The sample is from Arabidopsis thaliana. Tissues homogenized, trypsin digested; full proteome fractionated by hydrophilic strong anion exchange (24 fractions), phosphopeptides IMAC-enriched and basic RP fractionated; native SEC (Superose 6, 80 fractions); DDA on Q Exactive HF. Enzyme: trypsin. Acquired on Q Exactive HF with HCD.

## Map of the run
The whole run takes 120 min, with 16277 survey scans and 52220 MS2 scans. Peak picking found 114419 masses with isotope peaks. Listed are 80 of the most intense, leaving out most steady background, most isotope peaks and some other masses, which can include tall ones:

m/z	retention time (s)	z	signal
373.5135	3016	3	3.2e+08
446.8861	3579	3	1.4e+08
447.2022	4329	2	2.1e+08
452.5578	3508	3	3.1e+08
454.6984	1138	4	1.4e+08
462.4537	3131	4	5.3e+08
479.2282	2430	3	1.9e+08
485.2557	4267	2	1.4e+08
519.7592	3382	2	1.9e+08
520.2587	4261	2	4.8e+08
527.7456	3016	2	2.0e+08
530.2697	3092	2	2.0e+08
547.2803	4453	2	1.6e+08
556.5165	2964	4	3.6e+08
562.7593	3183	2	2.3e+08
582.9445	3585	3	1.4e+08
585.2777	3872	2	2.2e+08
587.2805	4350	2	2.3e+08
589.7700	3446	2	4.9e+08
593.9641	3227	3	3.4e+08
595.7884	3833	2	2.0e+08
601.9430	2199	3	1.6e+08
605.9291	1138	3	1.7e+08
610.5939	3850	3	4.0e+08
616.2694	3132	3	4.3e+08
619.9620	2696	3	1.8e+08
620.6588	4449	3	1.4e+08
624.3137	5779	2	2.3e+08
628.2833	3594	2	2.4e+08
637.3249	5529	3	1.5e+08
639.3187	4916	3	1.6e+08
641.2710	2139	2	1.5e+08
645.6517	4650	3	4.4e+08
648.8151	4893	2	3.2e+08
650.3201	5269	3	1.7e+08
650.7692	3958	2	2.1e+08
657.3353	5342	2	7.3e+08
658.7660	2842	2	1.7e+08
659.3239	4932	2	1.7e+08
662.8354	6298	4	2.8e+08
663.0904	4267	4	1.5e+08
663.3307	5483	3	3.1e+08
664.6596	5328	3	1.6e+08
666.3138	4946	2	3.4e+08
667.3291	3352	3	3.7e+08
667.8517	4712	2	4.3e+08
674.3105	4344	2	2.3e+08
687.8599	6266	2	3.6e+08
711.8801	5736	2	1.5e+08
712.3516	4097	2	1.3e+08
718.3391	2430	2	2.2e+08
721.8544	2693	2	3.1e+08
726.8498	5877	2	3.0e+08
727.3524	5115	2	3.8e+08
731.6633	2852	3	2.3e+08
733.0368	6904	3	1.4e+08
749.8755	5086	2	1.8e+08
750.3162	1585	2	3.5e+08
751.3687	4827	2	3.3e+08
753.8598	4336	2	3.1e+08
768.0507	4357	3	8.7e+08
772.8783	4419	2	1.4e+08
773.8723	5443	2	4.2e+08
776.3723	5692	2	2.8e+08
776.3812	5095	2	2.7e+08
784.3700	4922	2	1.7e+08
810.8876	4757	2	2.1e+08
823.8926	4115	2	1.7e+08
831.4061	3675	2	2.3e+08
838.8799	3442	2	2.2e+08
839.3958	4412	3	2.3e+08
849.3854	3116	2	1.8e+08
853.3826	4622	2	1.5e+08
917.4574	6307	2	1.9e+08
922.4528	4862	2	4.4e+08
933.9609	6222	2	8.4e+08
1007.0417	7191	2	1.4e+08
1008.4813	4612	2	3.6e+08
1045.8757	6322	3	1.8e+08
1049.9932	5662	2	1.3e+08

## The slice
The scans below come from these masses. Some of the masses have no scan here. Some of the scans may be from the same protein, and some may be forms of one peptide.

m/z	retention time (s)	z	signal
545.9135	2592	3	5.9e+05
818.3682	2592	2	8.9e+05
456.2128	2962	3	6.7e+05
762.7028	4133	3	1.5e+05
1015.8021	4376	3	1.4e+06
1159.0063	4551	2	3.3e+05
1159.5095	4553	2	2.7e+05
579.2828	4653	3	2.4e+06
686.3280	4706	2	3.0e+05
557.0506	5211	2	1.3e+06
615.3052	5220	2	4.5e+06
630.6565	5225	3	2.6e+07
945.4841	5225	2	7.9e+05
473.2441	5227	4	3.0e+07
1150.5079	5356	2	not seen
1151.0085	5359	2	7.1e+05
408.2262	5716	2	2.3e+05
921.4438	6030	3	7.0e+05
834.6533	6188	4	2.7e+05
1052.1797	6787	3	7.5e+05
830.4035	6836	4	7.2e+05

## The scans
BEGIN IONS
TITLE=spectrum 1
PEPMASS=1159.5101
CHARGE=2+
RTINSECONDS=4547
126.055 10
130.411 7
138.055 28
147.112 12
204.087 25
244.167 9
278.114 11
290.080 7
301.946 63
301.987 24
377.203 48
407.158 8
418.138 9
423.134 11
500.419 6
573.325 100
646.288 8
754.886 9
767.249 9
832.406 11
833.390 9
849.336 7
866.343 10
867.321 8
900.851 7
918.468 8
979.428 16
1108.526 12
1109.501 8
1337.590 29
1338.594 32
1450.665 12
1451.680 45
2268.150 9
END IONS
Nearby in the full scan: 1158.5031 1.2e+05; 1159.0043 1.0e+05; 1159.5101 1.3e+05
Possible sequences:
* GAEC(+57.02)FDSVLTQEM(+15.99)GSDPVTEK selected as M+2 (fairly high, 90%)
From: LRR receptor-like serine/threonine-protein kinase GHR1 (GHR1, C0LGQ9)
Annotated peaks:
* 147.11 = y1
* 377.20 = y3
* 418.14 = b4
* 423.13 = int C(+57.02)FD
* 573.33 = y5
* 832.41 = y8
* 866.34 = b8
* 979.43 = b9
* 1337.59 = b12
* 1338.59 = b12 13C
* 1450.67 = y13
* 1451.68 = y13 13C

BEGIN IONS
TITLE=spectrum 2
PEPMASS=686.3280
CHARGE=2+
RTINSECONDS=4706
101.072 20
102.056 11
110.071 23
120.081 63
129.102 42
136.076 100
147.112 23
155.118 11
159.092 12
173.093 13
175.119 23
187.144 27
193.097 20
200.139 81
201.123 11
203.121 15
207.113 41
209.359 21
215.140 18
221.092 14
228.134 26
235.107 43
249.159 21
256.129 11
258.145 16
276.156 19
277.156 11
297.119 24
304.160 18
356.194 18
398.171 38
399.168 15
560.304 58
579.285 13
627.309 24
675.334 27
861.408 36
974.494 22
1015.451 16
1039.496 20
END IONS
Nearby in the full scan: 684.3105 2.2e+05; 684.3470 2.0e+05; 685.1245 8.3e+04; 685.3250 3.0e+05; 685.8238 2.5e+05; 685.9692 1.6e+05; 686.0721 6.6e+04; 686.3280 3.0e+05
Possible sequences:
* AYYLWDPSTQK (fairly high, 90%)
From: F-box protein At5g03970 (At5g03970, Q94A64)
Annotated peaks:
* 101.07 = imm. Q
* 129.10 = y1-H2O
* 136.08 = imm. Y
* 147.11 = y1
* 159.09 = imm. W
* 207.11 = a2
* 235.11 = b2
* 258.15 = y2-NH3
* 398.17 = b3
* 399.17 = int WDP
* 560.30 = y5
* 675.33 = y6
* 861.41 = y7
* 974.49 = y8

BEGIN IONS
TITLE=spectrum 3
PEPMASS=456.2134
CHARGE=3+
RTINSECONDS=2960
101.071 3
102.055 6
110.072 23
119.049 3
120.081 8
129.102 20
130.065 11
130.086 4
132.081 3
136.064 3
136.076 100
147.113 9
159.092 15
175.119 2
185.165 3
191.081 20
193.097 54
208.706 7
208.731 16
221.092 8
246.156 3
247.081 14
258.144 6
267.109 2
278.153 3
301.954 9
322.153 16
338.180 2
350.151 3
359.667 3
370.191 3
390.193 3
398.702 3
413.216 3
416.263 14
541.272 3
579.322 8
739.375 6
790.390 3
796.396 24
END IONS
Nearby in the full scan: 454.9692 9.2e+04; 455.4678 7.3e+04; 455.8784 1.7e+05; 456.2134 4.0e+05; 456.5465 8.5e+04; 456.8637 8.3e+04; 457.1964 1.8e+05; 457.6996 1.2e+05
Possible sequences:
* GYYWGPTQHEK selected as M+1 (high, 99%)
From: LRR receptor-like serine/threonine-protein kinase GHR1 (GHR1, C0LGQ9)
Annotated peaks:
* 101.07 = imm. Q
* 102.06 = imm. E
* 110.07 = imm. H
* 129.10 = y1-H2O
* 130.09 = y1-NH3
* 136.08 = imm. Y
* 147.11 = y1
* 159.09 = imm. W
* 193.10 = a2
* 221.09 = b2
* 258.14 = y2-H2O
* 267.11 = int HE
* 322.15 = int YW-CO
* 350.15 = int YW
* 370.19 = y6++
* 390.19 = y7-NH3++
* 398.70 = y7++
* 413.22 = y3
* 541.27 = y4
* 739.38 = y6
* 796.40 = y7

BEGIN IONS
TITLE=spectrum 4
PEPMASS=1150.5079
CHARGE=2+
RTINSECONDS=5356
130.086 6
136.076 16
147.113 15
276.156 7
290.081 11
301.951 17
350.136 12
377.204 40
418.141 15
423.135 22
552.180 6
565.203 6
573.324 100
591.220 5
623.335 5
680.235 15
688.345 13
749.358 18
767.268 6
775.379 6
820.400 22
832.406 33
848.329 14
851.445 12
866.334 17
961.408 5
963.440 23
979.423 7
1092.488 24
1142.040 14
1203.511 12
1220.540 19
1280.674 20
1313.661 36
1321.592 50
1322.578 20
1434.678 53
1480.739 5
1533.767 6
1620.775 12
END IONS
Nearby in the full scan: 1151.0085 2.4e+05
Possible sequences:
* GAEC(+57.02)FDSVLTQEMGSDPVTEK (high, 99%)
From: LRR receptor-like serine/threonine-protein kinase GHR1 (GHR1, C0LGQ9)
Annotated peaks:
* 130.09 = y1-NH3
* 147.11 = y1
* 276.16 = y2
* 290.08 = int EC(+57.02)
* 350.14 = int FDS
* 377.20 = y3
* 418.14 = b4
* 423.14 = int C(+57.02)FD
* 552.18 = int EC(+57.02)FD
* 565.20 = b5
* 573.32 = y5
* 680.24 = b6
* 688.35 = y6
* 767.27 = b7
* 775.38 = y7
* 832.41 = y8
* 848.33 = b8-H2O
* 866.33 = b8
* 961.41 = b9-H2O
* 963.44 = y9
* 979.42 = b9
* 1092.49 = y10
* 1203.51 = y11-NH3
* 1220.54 = y11
* 1321.59 = y12
* 1434.68 = y13
* 1620.78 = y15

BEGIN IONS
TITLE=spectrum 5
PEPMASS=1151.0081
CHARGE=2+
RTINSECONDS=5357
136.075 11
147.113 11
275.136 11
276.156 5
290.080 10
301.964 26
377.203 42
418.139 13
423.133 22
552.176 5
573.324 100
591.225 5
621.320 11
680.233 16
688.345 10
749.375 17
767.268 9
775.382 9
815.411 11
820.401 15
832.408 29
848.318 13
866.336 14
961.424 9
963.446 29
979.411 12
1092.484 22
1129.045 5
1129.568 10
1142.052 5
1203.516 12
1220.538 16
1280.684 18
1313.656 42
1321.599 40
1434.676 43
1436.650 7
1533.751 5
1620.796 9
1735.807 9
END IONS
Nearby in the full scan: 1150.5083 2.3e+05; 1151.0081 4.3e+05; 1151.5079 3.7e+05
Possible sequences:
* GAEC(+57.02)FDSVLTQEMGSDPVTEK selected as M+1 (high, 99%)
From: LRR receptor-like serine/threonine-protein kinase GHR1 (GHR1, C0LGQ9)
Annotated peaks:
* 147.11 = y1
* 276.16 = y2
* 290.08 = int EC(+57.02)
* 377.20 = y3
* 418.14 = b4
* 423.13 = int C(+57.02)FD
* 552.18 = int EC(+57.02)FD
* 573.32 = y5
* 680.23 = b6
* 688.35 = y6
* 767.27 = b7
* 775.38 = y7
* 832.41 = y8
* 848.32 = b8-H2O
* 866.34 = b8
* 963.45 = y9
* 979.41 = b9
* 1092.48 = y10
* 1203.52 = y11-NH3
* 1220.54 = y11
* 1321.60 = y12
* 1434.68 = y13
* 1533.75 = y14
* 1620.80 = y15
* 1735.81 = y16

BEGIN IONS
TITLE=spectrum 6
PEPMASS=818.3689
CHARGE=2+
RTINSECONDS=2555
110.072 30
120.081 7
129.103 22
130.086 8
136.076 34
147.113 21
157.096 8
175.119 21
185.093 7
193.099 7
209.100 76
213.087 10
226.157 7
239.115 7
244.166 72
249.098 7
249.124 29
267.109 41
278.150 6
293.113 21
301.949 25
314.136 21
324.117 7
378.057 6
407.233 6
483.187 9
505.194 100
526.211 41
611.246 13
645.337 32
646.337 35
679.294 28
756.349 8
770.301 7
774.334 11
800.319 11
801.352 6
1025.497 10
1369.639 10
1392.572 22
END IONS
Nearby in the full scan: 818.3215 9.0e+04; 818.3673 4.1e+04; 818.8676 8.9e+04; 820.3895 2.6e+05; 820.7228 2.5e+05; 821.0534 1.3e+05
Possible sequences:
* HETDQPTADAYYPK (high, 99%)
From: UDP-glucuronic acid decarboxylase 2 (UXS2, Q9LZI2)
Annotated peaks:
* 110.07 = imm. H
* 129.10 = y1-H2O
* 130.09 = y1-NH3
* 136.08 = imm. Y
* 147.11 = y1
* 226.16 = y2-H2O
* 239.12 = a2
* 244.17 = y2
* 249.10 = b2-H2O
* 267.11 = b2
* 407.23 = y3
* 483.19 = b4
* 611.25 = b5
* 756.35 = y6
* 1025.50 = y9
* 1369.64 = y12
* 1392.57 = b12

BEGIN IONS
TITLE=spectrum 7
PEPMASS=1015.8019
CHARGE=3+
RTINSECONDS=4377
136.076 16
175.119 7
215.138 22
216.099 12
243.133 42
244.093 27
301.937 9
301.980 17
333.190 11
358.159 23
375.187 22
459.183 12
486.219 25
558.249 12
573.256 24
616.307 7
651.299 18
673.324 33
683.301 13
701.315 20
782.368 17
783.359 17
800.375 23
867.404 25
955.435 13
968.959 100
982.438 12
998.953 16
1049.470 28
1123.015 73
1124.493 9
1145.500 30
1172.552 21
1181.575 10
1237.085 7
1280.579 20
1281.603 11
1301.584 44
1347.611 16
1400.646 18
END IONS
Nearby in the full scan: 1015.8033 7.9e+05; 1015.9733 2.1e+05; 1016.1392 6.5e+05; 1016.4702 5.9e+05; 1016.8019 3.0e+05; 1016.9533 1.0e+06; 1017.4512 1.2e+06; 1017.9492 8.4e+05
Possible sequences:
* LEDQSQVFTSSSATYVGVYDGHGGPEASR selected as M+1 (high, 99%)
From: Probable protein phosphatase 2C 63 (PP2C63, O81760)
Annotated peaks:
* 136.08 = imm. Y
* 175.12 = y1
* 215.14 = a2
* 216.10 = int QS
* 243.13 = b2
* 244.09 = int DQ
* 333.19 = y3
* 358.16 = b3
* 459.18 = int DQSQ
* 486.22 = b4
* 573.26 = b5
* 616.31 = y6
* 651.30 = y13++
* 673.32 = y7
* 683.30 = b6-H2O
* 701.32 = b6
* 782.37 = y15++
* 783.36 = b7-NH3
* 800.38 = b7
* 867.40 = y9
* 955.44 = y19++
* 982.44 = y10
* 998.95 = y20++
* 1049.47 = y21++
* 1123.02 = y22++
* 1145.50 = y11
* 1172.55 = y23++
* 1301.58 = y13
* 1347.61 = b26-H2O++
* 1400.65 = y14

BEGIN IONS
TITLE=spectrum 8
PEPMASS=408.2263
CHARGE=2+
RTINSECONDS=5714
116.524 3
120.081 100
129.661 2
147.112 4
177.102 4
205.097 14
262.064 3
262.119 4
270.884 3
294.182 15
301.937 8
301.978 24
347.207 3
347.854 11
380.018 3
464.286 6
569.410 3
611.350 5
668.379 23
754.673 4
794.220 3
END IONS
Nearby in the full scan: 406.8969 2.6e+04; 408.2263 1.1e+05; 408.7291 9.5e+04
Possible sequences:
* FGFGIFK (high, 99%)
From: Protein transport protein SEC16B homolog (SEC16B, Q9FGK8)
Annotated peaks:
* 120.08 = imm. F
* 147.11 = y1
* 177.10 = a2
* 205.10 = b2
* 262.12 = int GFG
* 294.18 = y2
* 464.29 = y4
* 611.35 = y5
* 668.38 = y6

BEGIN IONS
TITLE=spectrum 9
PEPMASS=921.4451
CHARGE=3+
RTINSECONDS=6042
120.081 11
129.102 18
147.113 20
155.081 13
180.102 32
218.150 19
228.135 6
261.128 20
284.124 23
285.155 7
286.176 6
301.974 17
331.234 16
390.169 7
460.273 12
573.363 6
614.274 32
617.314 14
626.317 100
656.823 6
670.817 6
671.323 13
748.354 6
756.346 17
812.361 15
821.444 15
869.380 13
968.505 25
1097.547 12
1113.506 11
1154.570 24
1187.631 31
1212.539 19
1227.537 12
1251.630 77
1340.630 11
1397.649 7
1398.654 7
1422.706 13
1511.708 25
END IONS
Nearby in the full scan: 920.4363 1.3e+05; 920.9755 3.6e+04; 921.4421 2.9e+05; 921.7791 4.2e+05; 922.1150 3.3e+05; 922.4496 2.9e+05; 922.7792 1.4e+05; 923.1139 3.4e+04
Possible sequences:
* LM(+15.99)EGEHVGPFNLGNPGEFTM(+15.99)LELAK (high, 99%)
From: UDP-glucuronic acid decarboxylase 2 (UXS2, Q9LZI2) (or a close relative)
Annotated peaks:
* 120.08 = imm. F
* 129.10 = y1-H2O
* 147.11 = y1
* 155.08 = int GP
* 218.15 = y2
* 228.14 = int NL
* 261.13 = b2
* 284.12 = int PGE
* 285.16 = int NLG
* 331.23 = y3
* 390.17 = b3
* 460.27 = y4
* 573.36 = y5
* 614.27 = b11++
* 617.31 = y11-H2O++
* 626.32 = y11++
* 670.82 = b12++
* 756.35 = b14++
* 812.36 = b7
* 821.44 = y7
* 869.38 = b8
* 968.51 = y8
* 1097.55 = y9
* 1113.51 = b10
* 1154.57 = y10
* 1187.63 = y11-CH4SO
* 1227.54 = b11
* 1251.63 = y11
* 1340.63 = b12
* 1397.65 = b13
* 1398.65 = b13 13C
* 1422.71 = y13
* 1511.71 = b14

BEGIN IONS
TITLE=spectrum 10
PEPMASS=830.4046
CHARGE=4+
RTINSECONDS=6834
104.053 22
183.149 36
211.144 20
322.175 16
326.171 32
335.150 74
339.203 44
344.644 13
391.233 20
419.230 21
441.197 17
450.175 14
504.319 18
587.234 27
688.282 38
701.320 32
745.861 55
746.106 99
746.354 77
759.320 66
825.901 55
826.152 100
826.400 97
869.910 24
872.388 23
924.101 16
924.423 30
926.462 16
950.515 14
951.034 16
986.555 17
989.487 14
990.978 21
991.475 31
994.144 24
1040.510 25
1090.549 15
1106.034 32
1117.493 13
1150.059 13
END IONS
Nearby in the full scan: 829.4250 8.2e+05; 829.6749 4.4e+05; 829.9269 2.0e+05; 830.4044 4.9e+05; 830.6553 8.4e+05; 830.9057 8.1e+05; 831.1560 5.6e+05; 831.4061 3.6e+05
Possible sequences:
* QPLPLDDETVMVEISHLGQVNMLATHDC(+57.02)R (high, 99%)
From: Diacylglycerol kinase 5 (DGK5, Q9C5E5)
Annotated peaks:
* 104.05 = imm. M
* 183.15 = int PL-CO
* 211.14 = int PL
* 322.18 = b3-NH3
* 326.17 = int PLD
* 335.15 = y2
* 339.20 = b3
* 344.64 = y5++
* 419.23 = b4-NH3
* 441.20 = int PLDD
* 450.18 = y3
* 587.23 = y4
* 688.28 = y5
* 701.32 = y12++
* 759.32 = y6
* 825.90 = precursor-H2O++++
* 826.15 = precursor-NH3++++
* 826.40 = y14++
* 869.91 = y15++
* 872.39 = y7
* 924.10 = y24+++
* 926.46 = y16++
* 990.98 = y17++
* 991.48 = b9-H2O
* 994.14 = y26+++
* 1040.51 = y18++
* 1090.55 = b10-H2O
* 1106.03 = y19++
* 1117.49 = y9
* 1150.06 = b21-NH3++

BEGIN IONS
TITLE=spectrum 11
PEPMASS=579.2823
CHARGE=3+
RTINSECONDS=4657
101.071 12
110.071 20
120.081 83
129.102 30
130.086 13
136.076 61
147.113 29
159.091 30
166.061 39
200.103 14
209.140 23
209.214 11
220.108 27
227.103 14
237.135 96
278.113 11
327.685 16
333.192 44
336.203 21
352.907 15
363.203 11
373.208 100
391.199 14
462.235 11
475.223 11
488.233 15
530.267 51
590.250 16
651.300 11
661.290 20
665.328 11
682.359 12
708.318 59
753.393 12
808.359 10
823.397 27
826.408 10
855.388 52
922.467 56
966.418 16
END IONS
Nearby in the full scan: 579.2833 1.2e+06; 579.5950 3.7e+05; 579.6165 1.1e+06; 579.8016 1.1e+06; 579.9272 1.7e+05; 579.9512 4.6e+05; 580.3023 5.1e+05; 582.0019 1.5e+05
Possible sequences:
* YKNYLAQFGYDPEK (high, 99%)
From: Chloroplastic lipocalin (CHL, Q9STS7)
Annotated peaks:
* 101.07 = imm. Q
* 120.08 = imm. F
* 129.10 = y1-H2O
* 130.09 = y1-NH3
* 136.08 = imm. Y
* 147.11 = y1
* 200.10 = int AQ
* 227.10 = int PE
* 278.11 = int NY
* 373.21 = y3
* 391.20 = int NYL
* 488.23 = y4
* 651.30 = y5
* 665.33 = b5-NH3
* 682.36 = b5
* 708.32 = y6
* 753.39 = b6
* 855.39 = y7
* 966.42 = y8-NH3
Likely also present: VHVDVFEWK, 2+, precursor 579.80. Ions: b2 237.14, y2 333.19, b3 336.20, y3 462.24, y6 823.40, b7 826.41, y7 922.47

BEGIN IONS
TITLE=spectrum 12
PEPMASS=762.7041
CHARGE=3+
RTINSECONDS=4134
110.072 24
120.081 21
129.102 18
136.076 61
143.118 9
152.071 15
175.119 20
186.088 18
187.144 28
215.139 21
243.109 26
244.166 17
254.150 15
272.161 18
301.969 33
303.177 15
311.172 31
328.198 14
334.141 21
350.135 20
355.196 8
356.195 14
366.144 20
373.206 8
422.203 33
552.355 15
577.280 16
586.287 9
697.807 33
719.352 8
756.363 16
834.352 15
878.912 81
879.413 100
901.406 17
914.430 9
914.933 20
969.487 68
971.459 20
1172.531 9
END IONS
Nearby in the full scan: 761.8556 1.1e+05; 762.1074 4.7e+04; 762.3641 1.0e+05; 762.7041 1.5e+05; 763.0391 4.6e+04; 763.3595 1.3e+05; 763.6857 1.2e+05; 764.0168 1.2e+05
Possible sequences:
* QGGITAPPDIYSLHSDEAEQR selected as M+2 (fairly high, 90%)
From: Probable protein phosphatase 2C 63 (PP2C63, O81760)
Annotated peaks:
* 110.07 = imm. H
* 136.08 = imm. Y
* 175.12 = y1
* 186.09 = b2
* 243.11 = b3
* 254.15 = int GIT-H2O
* 272.16 = int GIT
* 303.18 = y2
* 328.20 = a4
* 356.20 = b4
* 586.29 = int PPDIY
* 719.35 = y20+++
* 756.36 = precursor-NH3+++
* 834.35 = y7
* 878.91 = y15++
* 879.41 = y15++ 13C
* 914.43 = y16++
* 914.93 = y16++ 13C

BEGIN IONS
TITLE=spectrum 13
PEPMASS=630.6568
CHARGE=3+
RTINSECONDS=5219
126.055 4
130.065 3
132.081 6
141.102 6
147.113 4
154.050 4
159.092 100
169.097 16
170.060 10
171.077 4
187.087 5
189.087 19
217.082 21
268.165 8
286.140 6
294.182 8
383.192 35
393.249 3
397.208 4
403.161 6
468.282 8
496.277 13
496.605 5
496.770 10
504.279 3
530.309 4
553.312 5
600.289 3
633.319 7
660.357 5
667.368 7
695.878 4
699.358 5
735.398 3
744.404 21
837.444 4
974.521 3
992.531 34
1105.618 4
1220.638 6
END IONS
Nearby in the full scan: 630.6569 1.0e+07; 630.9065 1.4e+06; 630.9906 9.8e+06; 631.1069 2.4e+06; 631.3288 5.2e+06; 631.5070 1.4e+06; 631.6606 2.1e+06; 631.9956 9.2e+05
Possible sequences:
* SEWPAVDIPLDHHVFK (high, 99%)
From: Bifunctional purple acid phosphatase 26 (PAP26, Q949Y3)
Annotated peaks:
* 141.10 = int PA-CO
* 147.11 = y1
* 159.09 = imm. W
* 169.10 = int PA
* 189.09 = a2
* 217.08 = b2
* 268.17 = int PAV
* 286.14 = int AVD
* 294.18 = y2
* 383.19 = y6-NH3++
* 393.25 = y3
* 403.16 = b3
* 496.28 = int PAVDI
* 496.61 = y13+++
* 496.77 = y8++
* 530.31 = y4
* 553.31 = y9++
* 600.29 = int PLDHH
* 660.36 = y11++
* 667.37 = y5
* 695.88 = y12++
* 699.36 = int PLDHHV
* 735.40 = y13-H2O++
* 744.40 = y13++
* 837.44 = y14++
* 974.52 = y8-H2O
* 992.53 = y8
* 1105.62 = y9
* 1220.64 = y10

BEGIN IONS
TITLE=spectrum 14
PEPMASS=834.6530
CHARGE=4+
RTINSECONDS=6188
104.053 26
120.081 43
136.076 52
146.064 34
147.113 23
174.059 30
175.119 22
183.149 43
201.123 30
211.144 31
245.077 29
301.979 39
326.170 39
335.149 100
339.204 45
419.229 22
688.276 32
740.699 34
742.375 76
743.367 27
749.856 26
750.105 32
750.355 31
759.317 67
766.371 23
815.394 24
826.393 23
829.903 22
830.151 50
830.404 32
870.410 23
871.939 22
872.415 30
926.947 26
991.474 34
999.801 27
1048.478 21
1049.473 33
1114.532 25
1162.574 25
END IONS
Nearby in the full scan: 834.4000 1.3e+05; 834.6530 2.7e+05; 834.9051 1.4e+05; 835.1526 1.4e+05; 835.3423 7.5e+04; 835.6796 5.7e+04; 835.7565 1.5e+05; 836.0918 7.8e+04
Possible sequences:
* QPLPLDDETVM(+15.99)VEISHLGQVNMLATHDC(+57.02)R selected as M+1 (low, 50%)
* QPLPLDDETVM(+15.99)VEISHLGQVN(+0.98)MLATHDC(+57.02)R (very low, 25%)
* QPLPLDDETVM(+15.99)VEISHLGQ(+0.98)VNMLATHDC(+57.02)R (very low, 10%)
* QPLPLDDETVMVEISHLGQVNM(+15.99)LATHDC(+57.02)R selected as M+1 (very low, 5%)
From: Diacylglycerol kinase 5 (DGK5, Q9C5E5)
Annotated peaks for the leading candidate:
* 104.05 = imm. M
* 175.12 = y1
* 326.17 = int PLD
* 335.15 = y2
* 339.20 = b3
* 419.23 = b4-NH3
* 688.28 = y5
* 749.86 = y26++++
* 750.11 = y26++++ 13C
* 750.36 = y26++++ 13C2
* 759.32 = y6
* 826.39 = y14++
* 829.90 = precursor-H2O++++
* 830.15 = precursor-NH3++++
* 830.40 = precursor-NH3++++ 13C
* 872.42 = y7
* 991.47 = b9-H2O

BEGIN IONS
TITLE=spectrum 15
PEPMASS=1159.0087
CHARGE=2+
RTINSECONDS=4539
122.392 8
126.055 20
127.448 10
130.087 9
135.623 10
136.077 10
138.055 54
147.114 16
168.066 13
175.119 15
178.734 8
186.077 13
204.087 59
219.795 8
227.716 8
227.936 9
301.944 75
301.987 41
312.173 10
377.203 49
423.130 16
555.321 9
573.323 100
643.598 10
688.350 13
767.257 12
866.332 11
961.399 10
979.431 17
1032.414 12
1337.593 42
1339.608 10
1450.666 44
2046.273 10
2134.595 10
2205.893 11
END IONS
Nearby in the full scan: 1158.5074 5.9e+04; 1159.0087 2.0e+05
Possible sequences:
* GAEC(+57.02)FDSVLTQEM(+15.99)GSDPVTEK selected as M+1 (fairly high, 90%)
From: LRR receptor-like serine/threonine-protein kinase GHR1 (GHR1, C0LGQ9)
Annotated peaks:
* 130.09 = y1-NH3
* 147.11 = y1
* 377.20 = y3
* 423.13 = int C(+57.02)FD
* 555.32 = y5-H2O
* 573.32 = y5
* 688.35 = y6
* 767.26 = b7
* 866.33 = b8
* 961.40 = b9-H2O
* 979.43 = b9
* 1337.59 = b12
* 1450.67 = y13

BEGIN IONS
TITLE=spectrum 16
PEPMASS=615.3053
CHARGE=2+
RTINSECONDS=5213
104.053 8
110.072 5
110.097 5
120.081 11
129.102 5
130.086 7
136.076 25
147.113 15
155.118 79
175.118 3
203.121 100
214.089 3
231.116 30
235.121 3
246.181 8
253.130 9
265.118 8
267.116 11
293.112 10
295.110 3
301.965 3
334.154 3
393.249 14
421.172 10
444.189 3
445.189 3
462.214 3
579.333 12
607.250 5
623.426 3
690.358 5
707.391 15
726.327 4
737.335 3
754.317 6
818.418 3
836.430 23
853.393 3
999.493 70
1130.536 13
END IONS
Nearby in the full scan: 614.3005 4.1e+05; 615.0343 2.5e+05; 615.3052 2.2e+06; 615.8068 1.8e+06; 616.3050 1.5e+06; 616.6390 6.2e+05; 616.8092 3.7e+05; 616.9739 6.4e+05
Possible sequences:
* VMYEQWFVK (high, 99%)
From: Fe(3+)-Zn(2+) purple acid phosphatase 12 (PAP12, Q38924)
Annotated peaks:
* 104.05 = imm. M
* 120.08 = imm. F
* 129.10 = y1-H2O
* 130.09 = y1-NH3
* 136.08 = imm. Y
* 147.11 = y1
* 203.12 = a2
* 231.12 = b2
* 246.18 = y2
* 265.12 = int YE-CO
* 267.12 = int MY-CO
* 293.11 = int YE
* 295.11 = int MY
* 334.15 = int WF
* 393.25 = y3
* 421.17 = int YEQ
* 444.19 = int EQW
* 462.21 = int QWF
* 579.33 = y4
* 607.25 = int YEQW
* 690.36 = y5-NH3
* 707.39 = y5
* 818.42 = y6-H2O
* 836.43 = y6
* 999.49 = y7
* 1130.54 = y8

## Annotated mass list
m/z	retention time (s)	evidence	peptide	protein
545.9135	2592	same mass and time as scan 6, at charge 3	HETDQPTADAYYPK	UXS2
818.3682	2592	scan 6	HETDQPTADAYYPK	UXS2
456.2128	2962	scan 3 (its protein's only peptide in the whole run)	GYYWGPTQHEK selected as M+1	GHR1 (rests on one peptide)
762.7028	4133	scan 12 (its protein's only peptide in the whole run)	QGGITAPPDIYSLHSDEAEQR selected as M+2	PP2C63 (rests on one peptide)
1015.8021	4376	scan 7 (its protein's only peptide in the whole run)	LEDQSQVFTSSSATYVGVYDGHGGPEASR selected as M+1	PP2C63 (rests on one peptide)
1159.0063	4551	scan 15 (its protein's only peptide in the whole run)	GAEC(+57.02)FDSVLTQEM(+15.99)GSDPVTEK selected as M+1	GHR1 (rests on one peptide)
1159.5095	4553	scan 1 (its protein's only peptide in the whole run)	GAEC(+57.02)FDSVLTQEM(+15.99)GSDPVTEK selected as M+2	GHR1 (rests on one peptide)
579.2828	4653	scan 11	YKNYLAQFGYDPEK	CHL
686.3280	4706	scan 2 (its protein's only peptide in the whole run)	AYYLWDPSTQK	At5g03970 (rests on one peptide)
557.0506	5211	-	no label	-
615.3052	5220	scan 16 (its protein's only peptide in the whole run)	VMYEQWFVK	PAP12 (rests on one peptide)
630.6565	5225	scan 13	SEWPAVDIPLDHHVFK	PAP26
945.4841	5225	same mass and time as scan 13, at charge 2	SEWPAVDIPLDHHVFK	PAP26
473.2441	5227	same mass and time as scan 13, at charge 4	SEWPAVDIPLDHHVFK	PAP26
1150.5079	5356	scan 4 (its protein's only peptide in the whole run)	GAEC(+57.02)FDSVLTQEMGSDPVTEK	GHR1 (rests on one peptide)
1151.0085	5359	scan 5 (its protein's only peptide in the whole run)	GAEC(+57.02)FDSVLTQEMGSDPVTEK selected as M+1	GHR1 (rests on one peptide)
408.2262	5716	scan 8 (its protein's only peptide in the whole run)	FGFGIFK	SEC16B (rests on one peptide)
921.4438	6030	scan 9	LM(+15.99)EGEHVGPFNLGNPGEFTM(+15.99)LELAK	UXS2 (or a close relative)
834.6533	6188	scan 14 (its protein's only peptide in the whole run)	QPLPLDDETVM(+15.99)VEISHLGQVNMLATHDC(+57.02)R selected as M+1 (modification uncertain)	DGK5 (rests on one peptide)
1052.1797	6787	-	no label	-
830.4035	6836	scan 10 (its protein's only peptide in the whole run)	QPLPLDDETVMVEISHLGQVNMLATHDC(+57.02)R	DGK5 (rests on one peptide)

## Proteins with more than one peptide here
- Scans 1, 3, 4, 5 and 15: 2 peptides of LRR receptor-like serine/threonine-protein kinase GHR1 (GHR1, C0LGQ9). These scans cover residues 831-841 and 1001-1021 of its 1053 residues.
- Scans 6 and 9: 2 peptides of UDP-glucuronic acid decarboxylase 2 (UXS2, Q9LZI2). These scans cover residues 10-23 and 342-366 of its 445 residues. 1 of the peptides could also come from a close relative.
- Scans 7 and 12: 2 peptides of Probable protein phosphatase 2C 63 (PP2C63, O81760). These scans cover residues 47-75 and 353-373 of its 380 residues.